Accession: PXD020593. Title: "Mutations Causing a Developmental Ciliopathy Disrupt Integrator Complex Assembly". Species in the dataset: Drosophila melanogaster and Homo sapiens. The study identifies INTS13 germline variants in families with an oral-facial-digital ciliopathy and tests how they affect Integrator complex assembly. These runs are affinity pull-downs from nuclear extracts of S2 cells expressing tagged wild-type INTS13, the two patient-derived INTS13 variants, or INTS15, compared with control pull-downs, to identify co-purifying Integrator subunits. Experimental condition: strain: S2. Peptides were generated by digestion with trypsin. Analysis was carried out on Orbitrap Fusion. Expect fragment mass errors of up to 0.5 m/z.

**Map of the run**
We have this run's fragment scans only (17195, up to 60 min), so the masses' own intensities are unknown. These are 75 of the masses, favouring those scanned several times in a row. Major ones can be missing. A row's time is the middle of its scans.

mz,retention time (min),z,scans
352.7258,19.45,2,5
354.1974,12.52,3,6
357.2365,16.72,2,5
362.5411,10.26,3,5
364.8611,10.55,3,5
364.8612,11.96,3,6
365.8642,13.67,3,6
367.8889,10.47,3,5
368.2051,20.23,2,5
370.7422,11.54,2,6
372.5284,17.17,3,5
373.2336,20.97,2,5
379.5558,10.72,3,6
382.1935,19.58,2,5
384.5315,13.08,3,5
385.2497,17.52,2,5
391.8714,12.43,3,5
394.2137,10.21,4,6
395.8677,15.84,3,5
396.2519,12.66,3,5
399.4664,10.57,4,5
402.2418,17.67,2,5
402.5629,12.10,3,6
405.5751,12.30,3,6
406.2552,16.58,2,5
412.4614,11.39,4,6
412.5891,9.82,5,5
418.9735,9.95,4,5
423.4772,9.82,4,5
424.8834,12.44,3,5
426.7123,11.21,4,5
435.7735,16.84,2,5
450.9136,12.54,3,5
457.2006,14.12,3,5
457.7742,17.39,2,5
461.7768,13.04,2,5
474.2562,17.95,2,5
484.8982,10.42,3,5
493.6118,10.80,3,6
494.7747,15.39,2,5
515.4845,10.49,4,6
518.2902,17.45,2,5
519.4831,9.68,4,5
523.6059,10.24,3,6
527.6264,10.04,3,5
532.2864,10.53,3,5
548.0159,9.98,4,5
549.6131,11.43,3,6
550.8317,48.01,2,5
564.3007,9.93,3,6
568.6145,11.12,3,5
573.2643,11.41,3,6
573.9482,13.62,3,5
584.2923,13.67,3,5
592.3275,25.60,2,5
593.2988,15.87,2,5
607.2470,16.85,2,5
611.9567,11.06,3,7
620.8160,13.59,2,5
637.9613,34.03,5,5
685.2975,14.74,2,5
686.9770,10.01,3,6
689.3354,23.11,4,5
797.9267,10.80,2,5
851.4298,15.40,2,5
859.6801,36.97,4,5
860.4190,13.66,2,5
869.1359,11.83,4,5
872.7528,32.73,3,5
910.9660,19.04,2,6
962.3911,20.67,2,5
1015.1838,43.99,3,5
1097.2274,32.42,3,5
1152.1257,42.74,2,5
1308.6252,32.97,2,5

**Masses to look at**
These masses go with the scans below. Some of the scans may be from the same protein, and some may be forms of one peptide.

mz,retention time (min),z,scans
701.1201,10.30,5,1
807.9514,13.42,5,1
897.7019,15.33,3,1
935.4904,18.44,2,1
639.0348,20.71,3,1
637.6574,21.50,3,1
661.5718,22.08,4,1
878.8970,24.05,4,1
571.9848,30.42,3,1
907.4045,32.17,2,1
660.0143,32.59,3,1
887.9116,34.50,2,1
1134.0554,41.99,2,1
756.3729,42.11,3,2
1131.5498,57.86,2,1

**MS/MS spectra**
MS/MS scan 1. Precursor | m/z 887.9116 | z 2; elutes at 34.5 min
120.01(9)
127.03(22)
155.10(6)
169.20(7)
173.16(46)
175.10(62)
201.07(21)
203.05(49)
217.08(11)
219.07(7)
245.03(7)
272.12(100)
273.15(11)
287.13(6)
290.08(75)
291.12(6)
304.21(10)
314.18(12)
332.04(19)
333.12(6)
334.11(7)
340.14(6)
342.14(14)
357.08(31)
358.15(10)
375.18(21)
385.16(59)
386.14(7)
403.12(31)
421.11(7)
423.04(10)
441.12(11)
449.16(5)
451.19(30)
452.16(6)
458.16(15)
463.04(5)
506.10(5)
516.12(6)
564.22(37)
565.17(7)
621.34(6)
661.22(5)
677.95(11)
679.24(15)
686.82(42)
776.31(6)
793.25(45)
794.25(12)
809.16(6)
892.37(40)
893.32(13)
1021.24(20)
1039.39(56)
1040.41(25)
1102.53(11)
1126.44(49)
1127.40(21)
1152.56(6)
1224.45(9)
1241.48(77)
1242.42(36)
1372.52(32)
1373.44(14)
Identified fragments: 120.01 imm(F) | 175.10 y1 or a2 | 203.05 b2 | 272.12 b3-H2O | 287.13 y2-NH3 | 290.08 b3 | 304.21 y2 | 375.18 a4 | 385.16 b4-H2O | 403.12 b4 | 451.19 y3 | 452.16 y3 isotope | 506.10 a5 | 516.12 b5-H2O | 564.22 y4 | 565.17 y4 isotope | 661.22 y5-H2O | 677.95 y11-H2O++ | 679.24 y5 | 686.82 y11++ | 776.31 y6-NH3 | 793.25 y6 | 794.25 y6 isotope | 892.37 y7 | 893.32 y7 isotope | 1039.39 y8 | 1040.41 y8 isotope | 1126.44 y9 | 1127.40 y9 isotope | 1224.45 y10-NH3 | 1241.48 y10 | 1242.42 y10 isotope | 1372.52 y11 | 1373.44 y11 isotope
Rank 1: AMSIMN(deam)SFVNDIFER
Certainty: 75%
Could also be: AMSIMNSFVN(deam)DIFER (15%)
Positional isomers that this scan does not fully resolve.
From: Histone H2B (His2B, P02283)

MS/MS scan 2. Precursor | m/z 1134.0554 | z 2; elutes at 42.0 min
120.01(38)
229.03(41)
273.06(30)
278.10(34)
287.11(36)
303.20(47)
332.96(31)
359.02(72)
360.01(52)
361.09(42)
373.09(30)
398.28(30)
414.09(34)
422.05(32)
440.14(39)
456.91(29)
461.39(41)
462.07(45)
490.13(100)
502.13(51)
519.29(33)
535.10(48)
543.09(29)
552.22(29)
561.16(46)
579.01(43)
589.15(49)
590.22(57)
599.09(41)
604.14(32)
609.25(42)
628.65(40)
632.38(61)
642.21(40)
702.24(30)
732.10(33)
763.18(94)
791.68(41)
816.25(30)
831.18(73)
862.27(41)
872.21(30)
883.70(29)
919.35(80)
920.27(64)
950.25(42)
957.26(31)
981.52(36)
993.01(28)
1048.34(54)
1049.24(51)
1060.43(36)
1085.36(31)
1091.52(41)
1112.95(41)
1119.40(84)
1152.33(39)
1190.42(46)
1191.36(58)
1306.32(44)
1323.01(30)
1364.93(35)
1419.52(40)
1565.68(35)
Identified fragments: 120.01 imm(F) | 373.09 b4-H2O | 490.13 b5 | 561.16 a6 | 589.15 b6 | 702.24 b7 | 763.18 y6 | 862.27 y7 | 919.35 y8 | 1048.34 y9 | 1119.40 y10 | 1190.42 y11 | 1565.68 y14
Rank 1: MSDGVVLFIDAAEGVMLNTER
Certainty: 99%
From: 116 kDa U5 small nuclear ribonucleoprotein component (Dmel\CG4849, Q9VAX8)

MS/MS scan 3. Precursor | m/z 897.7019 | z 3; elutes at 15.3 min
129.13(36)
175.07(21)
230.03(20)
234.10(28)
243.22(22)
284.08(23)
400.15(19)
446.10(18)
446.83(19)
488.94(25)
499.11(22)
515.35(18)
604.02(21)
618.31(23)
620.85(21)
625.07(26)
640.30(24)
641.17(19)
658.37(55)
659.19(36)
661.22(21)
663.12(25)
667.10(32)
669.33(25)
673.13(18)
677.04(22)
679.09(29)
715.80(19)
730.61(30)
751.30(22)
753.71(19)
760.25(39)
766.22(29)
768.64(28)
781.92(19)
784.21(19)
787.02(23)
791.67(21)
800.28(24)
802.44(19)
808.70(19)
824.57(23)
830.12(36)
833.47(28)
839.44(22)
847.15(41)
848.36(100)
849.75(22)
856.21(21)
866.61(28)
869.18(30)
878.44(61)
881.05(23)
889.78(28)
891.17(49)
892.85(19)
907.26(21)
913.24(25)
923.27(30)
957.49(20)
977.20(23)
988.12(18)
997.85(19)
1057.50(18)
Identified fragments: 175.07 y3++ | 230.03 b3 | 234.10 y2 | 488.94 b6 | 604.02 b7 | 658.37 y6 or y14++ | 673.13 b8-H2O | 715.80 y15++ | 808.70 b18++ | 830.12 y8 | 847.15 b10 | 866.61 y18++ | 988.12 y10
Rank 1: DGGSGDDSVGIGDENPSGSSAATN(deam)GHDSK
Certainty: 70%
From: WD repeat-containing protein 26 homolog (CG7611, Q7K0L4), if the peptide is right

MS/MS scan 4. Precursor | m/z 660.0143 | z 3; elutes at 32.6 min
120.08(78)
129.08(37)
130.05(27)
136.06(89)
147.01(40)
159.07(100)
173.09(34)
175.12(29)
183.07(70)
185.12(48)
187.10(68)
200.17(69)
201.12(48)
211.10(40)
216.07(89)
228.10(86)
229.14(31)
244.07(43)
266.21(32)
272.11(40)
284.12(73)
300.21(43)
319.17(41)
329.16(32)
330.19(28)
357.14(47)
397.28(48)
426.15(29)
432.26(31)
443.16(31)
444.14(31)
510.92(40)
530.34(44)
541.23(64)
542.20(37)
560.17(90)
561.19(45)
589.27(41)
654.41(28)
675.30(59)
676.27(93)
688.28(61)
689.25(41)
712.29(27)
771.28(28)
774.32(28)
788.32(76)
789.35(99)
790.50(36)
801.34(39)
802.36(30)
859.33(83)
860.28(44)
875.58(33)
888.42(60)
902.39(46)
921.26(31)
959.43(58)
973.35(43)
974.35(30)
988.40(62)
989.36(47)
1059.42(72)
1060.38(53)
Identified fragments: 136.06 imm(Y) | 147.01 y1 | 228.10 b2 | 284.12 y2 | 329.16 b3 | 397.28 y3 | 426.15 b4-NH3 | 443.16 b4 | 530.34 y9++ | 560.17 y4 | 675.30 y5 | 712.29 y12++ | 771.28 y6-NH3 | 788.32 y6 | 859.33 y7 | 860.28 y7 isotope | 988.40 y8 | 989.36 y8 isotope | 1059.42 y9 | 1060.38 y9 isotope
Rank 1: INTNLYSLAEALDYLHK
Certainty: 99%
From: 28S rRNA (cytosine-C(5))-methyltransferase (Nsun5, Q9VDZ4)

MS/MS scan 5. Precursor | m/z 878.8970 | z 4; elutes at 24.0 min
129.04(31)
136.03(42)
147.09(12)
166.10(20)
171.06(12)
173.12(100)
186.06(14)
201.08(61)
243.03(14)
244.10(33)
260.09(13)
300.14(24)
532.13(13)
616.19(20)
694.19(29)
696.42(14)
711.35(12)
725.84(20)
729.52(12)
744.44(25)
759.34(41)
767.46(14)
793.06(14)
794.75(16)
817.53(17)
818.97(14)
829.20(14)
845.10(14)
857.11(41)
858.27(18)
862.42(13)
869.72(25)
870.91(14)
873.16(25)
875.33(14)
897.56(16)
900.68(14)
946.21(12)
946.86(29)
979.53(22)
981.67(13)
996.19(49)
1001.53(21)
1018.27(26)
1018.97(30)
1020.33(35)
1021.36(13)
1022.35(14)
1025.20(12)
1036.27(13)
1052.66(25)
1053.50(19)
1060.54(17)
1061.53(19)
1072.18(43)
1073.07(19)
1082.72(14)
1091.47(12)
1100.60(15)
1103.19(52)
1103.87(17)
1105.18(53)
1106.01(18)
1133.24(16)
Identified fragments: 129.04 y1-H2O | 136.03 imm(Y) | 147.09 y1 | 173.12 a2 | 201.08 b2 | 243.03 y2-H2O | 300.14 b3 | 694.19 y5 | 857.11 y6 | 858.27 y6 isotope | 979.53 y15++ | 1020.33 y7 | 1021.36 y7 isotope | 1105.18 y26+++
Rank 1: SIVC(cam)SDTKDQEEYNEEKPLNIYYC(cam)LC(cam)NK
Certainty: 90%
From: STING ER exit protein (Steep1, Q9V412)

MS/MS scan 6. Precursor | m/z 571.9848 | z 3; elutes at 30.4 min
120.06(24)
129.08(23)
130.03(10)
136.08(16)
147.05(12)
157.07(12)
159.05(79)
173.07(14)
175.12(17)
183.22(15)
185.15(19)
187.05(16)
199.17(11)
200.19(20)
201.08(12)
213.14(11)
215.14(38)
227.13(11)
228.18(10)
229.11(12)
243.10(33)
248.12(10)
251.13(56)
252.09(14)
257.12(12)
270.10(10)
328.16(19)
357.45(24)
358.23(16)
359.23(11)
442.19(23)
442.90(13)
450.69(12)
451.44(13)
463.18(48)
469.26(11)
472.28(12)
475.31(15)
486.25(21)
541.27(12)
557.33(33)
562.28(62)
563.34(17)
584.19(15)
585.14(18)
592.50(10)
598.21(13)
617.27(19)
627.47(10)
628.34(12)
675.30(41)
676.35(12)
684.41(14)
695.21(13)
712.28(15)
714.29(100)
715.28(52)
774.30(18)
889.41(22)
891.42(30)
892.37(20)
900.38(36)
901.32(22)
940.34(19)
Identified fragments: 129.08 y1-H2O or b3++ | 147.05 y1 | 229.11 a3 | 248.12 y2 | 257.12 b3 | 328.16 a4 | 463.18 y4 | 469.26 b5 | 562.28 y5 | 563.34 y5 isotope | 598.21 b6 | 675.30 y6 | 676.35 y6 isotope | 712.28 b7 | 774.30 y7 | 889.41 y8 | 940.34 b9
Rank 1: AQGVLENLDVLVSQTK
Certainty: 99%
From: Signal recognition particle subunit SRP68 (Srp68, Q9VSS2)

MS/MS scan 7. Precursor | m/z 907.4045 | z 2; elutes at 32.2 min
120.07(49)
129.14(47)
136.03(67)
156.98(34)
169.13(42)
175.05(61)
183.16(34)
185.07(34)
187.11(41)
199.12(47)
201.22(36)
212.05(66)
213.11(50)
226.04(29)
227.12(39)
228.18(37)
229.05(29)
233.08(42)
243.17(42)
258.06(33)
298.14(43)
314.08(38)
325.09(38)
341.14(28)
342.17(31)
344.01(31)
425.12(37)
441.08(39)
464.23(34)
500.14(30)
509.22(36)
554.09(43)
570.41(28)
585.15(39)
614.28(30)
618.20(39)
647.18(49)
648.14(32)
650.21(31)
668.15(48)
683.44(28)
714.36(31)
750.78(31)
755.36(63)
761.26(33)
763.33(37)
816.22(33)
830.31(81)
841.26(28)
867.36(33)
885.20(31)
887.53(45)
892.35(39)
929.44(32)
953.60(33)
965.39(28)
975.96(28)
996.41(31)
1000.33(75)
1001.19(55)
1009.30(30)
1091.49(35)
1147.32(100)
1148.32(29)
Identified fragments: 120.07 imm(F) | 156.98 y1-H2O | 175.05 y1 | 212.05 b2-H2O | 441.08 b4 | 464.23 y3 | 554.09 b5 | 668.15 y5 | 755.36 y6 | 841.26 y14-H2O++ or y14-NH3++ | 1000.33 y8 | 1001.19 y8 isotope | 1147.32 y9 | 1148.32 y9 isotope
Rank 1: DNPNLLFNMSGFEC(cam)R
Certainty: 99%
From: Pre-mRNA-processing-splicing factor 8 (Prp8, A1Z8U0)

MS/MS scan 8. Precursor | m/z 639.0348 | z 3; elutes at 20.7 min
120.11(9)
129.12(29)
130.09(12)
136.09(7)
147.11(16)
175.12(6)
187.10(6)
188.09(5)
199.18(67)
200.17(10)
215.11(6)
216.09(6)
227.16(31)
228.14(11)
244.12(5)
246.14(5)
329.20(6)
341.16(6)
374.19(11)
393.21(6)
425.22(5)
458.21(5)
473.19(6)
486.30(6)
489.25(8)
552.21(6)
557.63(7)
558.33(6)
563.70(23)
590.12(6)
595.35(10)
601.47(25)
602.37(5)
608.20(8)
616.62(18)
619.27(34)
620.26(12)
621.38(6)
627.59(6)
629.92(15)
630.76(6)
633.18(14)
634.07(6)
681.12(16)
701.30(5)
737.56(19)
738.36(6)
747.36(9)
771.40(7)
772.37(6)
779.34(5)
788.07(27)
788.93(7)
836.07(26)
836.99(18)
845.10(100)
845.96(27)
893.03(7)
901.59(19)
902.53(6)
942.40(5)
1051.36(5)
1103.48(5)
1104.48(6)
Identified fragments: 120.11 imm(F) | 129.12 y1-H2O | 147.11 y1 | 199.18 a2 | 227.16 b2 | 246.14 y2 | 341.16 b3 | 374.19 y6++ | 393.21 y3 | 425.22 b4-NH3 | 552.21 y9++ | 563.70 y14+++ | 601.47 y15+++ or y5-H2O | 616.62 y10++ | 619.27 y5 | 620.26 y5 isotope | 633.18 prec-H2O+++ | 681.12 y11++ | 737.56 y12++ | 747.36 y6 | 788.07 y13++ | 845.10 y14++ | 901.59 y15++ | 1103.48 y9
Rank 1: LLNTLEKDQLKPEFVK
Certainty: 99%
From: Glutathione S-transferase D5 (GstD5, Q9VG95)

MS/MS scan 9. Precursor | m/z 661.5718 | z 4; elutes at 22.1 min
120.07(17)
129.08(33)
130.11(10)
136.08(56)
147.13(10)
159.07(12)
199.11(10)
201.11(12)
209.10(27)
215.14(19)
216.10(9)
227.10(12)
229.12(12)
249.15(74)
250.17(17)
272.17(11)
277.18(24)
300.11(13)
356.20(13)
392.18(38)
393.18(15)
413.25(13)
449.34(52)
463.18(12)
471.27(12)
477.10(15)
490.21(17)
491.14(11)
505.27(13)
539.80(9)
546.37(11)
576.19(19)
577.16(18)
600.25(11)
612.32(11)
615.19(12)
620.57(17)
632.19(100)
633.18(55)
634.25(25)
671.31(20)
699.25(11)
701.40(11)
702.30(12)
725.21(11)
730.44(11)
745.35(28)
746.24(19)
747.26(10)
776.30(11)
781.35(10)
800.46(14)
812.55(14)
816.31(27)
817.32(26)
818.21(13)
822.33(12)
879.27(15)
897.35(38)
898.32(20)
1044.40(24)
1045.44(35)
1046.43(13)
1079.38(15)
Identified fragments: 120.07 imm(F) | 136.08 imm(Y) | 209.10 b2 | 272.17 y2 | 356.20 b3 | 449.34 y8++ | 471.27 y4 | 490.21 b8++ | 600.25 y5 | 615.19 b16+++ | 620.57 b10++ or y12++ | 671.31 y6 | 702.30 y13++ or b11++ | 730.44 b12++ | 776.30 y14++ | 800.46 y7 | 897.35 y8 | 898.32 y8 isotope | 1079.38 y19++
Rank 1: AHFEELDHLFYGTGQPEAEAKPR at M+1
Certainty: 99%
From: RE52507p (Incenp, Q8IGP7)

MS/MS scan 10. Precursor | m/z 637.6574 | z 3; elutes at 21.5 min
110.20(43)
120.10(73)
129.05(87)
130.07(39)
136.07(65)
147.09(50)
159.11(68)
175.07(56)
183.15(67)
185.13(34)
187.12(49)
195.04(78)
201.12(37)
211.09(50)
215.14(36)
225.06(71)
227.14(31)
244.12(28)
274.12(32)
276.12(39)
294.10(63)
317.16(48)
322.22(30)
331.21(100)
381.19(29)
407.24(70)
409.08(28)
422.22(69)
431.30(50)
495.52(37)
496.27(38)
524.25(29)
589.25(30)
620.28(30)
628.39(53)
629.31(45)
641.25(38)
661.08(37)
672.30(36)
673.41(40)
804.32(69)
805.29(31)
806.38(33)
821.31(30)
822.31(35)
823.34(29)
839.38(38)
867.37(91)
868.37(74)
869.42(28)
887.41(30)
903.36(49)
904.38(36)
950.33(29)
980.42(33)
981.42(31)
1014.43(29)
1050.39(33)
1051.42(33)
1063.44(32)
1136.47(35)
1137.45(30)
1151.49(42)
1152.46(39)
Identified fragments: 120.10 imm(F) | 175.07 y1 | 225.06 b2 | 294.10 a3 | 331.21 b6++ | 409.08 a4 | 431.30 b8++ | 524.25 b5 | 661.08 b6 | 673.41 y6 | 804.32 y7 | 805.29 y7 isotope | 887.41 y16++ | 903.36 y8 | 904.38 y8 isotope | 1050.39 y9 | 1151.49 y10
Rank 1: HSPDSHVTFVMSNALIR
Certainty: 99%
From: STING ER exit protein (Steep1, Q9V412)

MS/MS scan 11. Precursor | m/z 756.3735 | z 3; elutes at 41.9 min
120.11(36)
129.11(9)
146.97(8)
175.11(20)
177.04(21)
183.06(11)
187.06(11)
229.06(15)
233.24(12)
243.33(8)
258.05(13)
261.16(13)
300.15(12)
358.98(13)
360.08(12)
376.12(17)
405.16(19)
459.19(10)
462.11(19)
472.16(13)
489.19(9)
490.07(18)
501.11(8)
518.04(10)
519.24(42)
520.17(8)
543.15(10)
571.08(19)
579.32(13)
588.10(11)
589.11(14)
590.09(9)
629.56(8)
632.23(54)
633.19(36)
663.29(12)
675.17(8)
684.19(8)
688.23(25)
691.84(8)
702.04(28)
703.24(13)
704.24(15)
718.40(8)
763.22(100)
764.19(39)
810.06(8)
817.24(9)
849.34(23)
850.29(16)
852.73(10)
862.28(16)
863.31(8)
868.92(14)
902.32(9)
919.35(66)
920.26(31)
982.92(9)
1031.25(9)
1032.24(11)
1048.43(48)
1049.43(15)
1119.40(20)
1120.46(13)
The same neutral mass as scan 2, at another charge and at about the same time. Recurring here: scan 2's b5, b6, y6, y7, y8, y9 and y10.
Identified fragments: 120.11 imm(F) | 175.11 y1 | 405.16 y3 | 462.11 a5 | 472.16 b5-H2O | 490.07 b5 | 501.11 y4-H2O | 519.24 y4 | 520.17 y4 isotope | 589.11 b6 | 632.23 y5 | 684.19 b7-H2O | 763.22 y6 | 764.19 y6 isotope | 810.06 b16-NH3++ | 849.34 b8 | 850.29 b8 isotope | 862.28 y7 | 863.31 y7 isotope | 902.32 y8-NH3 | 919.35 y8 | 920.26 y8 isotope | 982.92 b19++ | 1048.43 y9 | 1049.43 y9 isotope | 1119.40 y10 | 1120.46 y10 isotope
Rank 1: MSDGVVLFIDAAEGVMLNTER
Certainty: 99%
From: 116 kDa U5 small nuclear ribonucleoprotein component (Dmel\CG4849, Q9VAX8)

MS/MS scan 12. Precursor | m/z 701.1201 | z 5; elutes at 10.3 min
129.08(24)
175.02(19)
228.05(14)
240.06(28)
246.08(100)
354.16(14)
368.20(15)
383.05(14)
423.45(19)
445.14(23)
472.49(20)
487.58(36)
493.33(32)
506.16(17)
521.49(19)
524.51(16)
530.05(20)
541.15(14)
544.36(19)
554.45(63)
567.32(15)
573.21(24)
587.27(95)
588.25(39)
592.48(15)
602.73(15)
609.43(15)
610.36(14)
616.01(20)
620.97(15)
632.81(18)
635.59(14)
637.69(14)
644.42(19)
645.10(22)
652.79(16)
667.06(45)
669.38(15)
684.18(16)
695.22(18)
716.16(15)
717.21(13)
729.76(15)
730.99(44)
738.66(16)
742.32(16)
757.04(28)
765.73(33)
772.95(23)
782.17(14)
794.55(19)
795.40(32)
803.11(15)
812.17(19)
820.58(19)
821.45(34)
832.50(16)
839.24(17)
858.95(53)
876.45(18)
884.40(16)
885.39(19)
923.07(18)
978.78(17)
Identified fragments: 175.02 y1 or b2 | 228.05 b3-H2O or y2-H2O | 246.08 y2 or b3 | 383.05 b4 | 554.45 b10++ | 587.27 y5 | 588.25 y5 isotope | 602.73 b11++ | 667.06 b12++ | 730.99 b13++ | 839.24 y7 | 858.95 b15++ | 923.07 b16++ or y23+++
Rank 1: SSAHQQPHPHPQQQQQQQINYGDHDPEDAR
Certainty: 99%
From: non-specific serine/threonine protein kinase (Hipk, A0A6M3Q6U2)

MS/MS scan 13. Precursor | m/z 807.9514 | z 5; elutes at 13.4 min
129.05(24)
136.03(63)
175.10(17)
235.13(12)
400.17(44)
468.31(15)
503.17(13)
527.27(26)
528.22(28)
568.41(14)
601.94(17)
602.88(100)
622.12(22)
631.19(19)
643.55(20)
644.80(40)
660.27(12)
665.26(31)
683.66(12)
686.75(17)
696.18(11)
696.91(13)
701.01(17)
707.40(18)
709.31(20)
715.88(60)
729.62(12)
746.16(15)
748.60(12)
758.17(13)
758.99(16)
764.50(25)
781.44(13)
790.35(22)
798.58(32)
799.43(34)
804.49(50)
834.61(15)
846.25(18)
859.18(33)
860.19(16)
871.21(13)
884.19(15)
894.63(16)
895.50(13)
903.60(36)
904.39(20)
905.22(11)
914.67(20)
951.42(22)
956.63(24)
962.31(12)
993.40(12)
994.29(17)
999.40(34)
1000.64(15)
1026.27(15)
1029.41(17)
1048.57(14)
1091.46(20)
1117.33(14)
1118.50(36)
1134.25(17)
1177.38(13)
Identified fragments: -
Rank 1: no confident match

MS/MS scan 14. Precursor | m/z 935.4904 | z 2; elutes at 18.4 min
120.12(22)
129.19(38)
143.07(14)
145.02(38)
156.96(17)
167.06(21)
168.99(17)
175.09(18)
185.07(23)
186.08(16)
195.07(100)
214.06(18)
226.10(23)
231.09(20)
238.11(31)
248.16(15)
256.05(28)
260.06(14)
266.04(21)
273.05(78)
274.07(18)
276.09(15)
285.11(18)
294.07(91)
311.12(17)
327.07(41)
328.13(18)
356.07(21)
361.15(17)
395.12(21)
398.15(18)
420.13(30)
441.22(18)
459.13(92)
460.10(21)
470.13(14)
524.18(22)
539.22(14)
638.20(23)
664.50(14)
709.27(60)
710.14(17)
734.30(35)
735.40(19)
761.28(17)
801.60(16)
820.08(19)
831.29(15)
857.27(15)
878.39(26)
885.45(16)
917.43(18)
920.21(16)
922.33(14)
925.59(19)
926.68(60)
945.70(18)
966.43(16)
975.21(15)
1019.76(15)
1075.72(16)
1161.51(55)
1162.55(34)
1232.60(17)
Identified fragments: 167.06 a2 | 195.07 b2 | 260.06 y2 | 266.04 a3 | 276.09 b3-H2O | 294.07 b3 | 361.15 y3 | 395.12 b4 | 524.18 y4 | 638.20 b6 | 709.27 b7 | 710.14 b7 isotope | 734.30 y6 | 735.40 y6 isotope | 878.39 y8 | 926.68 prec-H2O++ | 1161.51 y11 | 1162.55 y11 isotope | 1232.60 y12
Rank 1: GHVTQDAPVSGSPIYTIK
Certainty: 99%
From: 116 kDa U5 small nuclear ribonucleoprotein component (Dmel\CG4849, Q9VAX8)

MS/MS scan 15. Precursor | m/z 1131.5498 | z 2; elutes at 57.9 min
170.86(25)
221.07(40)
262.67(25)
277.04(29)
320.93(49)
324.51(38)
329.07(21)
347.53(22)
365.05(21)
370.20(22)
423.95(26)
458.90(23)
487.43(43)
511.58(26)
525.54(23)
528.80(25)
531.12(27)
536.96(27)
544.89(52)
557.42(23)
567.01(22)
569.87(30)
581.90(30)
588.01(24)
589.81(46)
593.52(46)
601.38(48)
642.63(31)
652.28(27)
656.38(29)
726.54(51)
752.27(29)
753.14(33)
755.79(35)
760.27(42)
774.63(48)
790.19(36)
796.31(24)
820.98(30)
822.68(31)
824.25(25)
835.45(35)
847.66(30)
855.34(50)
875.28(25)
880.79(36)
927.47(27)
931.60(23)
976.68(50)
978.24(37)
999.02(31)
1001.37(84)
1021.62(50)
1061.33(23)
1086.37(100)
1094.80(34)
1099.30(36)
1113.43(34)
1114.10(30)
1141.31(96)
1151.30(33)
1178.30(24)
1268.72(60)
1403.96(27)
Identified fragments: -
Rank 1: unidentified

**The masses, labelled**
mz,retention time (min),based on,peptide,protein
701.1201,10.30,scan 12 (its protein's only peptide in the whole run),SSAHQQPHPHPQQQQQQQINYGDHDPEDAR,Hipk (rests on one peptide)
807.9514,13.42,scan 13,not assigned,-
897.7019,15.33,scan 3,DGGSGDDSVGIGDENPSGSSAATN(deam)GHDSK (uncertain),"CG7611, if the peptide is right"
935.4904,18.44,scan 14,GHVTQDAPVSGSPIYTIK,116 kDa U5 small nuclear ribonucleoprotein component (Q9VAX8)
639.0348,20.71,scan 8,LLNTLEKDQLKPEFVK,GstD5
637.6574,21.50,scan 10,HSPDSHVTFVMSNALIR,Steep1
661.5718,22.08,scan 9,AHFEELDHLFYGTGQPEAEAKPR at M+1,Incenp
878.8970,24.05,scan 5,SIVC(cam)SDTKDQEEYNEEKPLNIYYC(cam)LC(cam)NK,Steep1
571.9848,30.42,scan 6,AQGVLENLDVLVSQTK,Srp68
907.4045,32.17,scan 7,DNPNLLFNMSGFEC(cam)R,Prp8
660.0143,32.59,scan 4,INTNLYSLAEALDYLHK,Nsun5
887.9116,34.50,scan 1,AMSIMN(deam)SFVNDIFER (site uncertain),His2B
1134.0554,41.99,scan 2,MSDGVVLFIDAAEGVMLNTER,116 kDa U5 small nuclear ribonucleoprotein component (Q9VAX8)
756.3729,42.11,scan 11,MSDGVVLFIDAAEGVMLNTER,116 kDa U5 small nuclear ribonucleoprotein component (Q9VAX8)
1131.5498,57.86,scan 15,not assigned,-

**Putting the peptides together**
- Scans 2, 11 and 14: 2 peptides of 116 kDa U5 small nuclear ribonucleoprotein component (Dmel\CG4849, Q9VAX8). These scans cover residues 223-243 and 858-875 of its 975 residues.
- Scans 5 and 10: 2 peptides of STING ER exit protein (Steep1, Q9V412). These scans cover residues 8-35 and 106-122 of its 247 residues.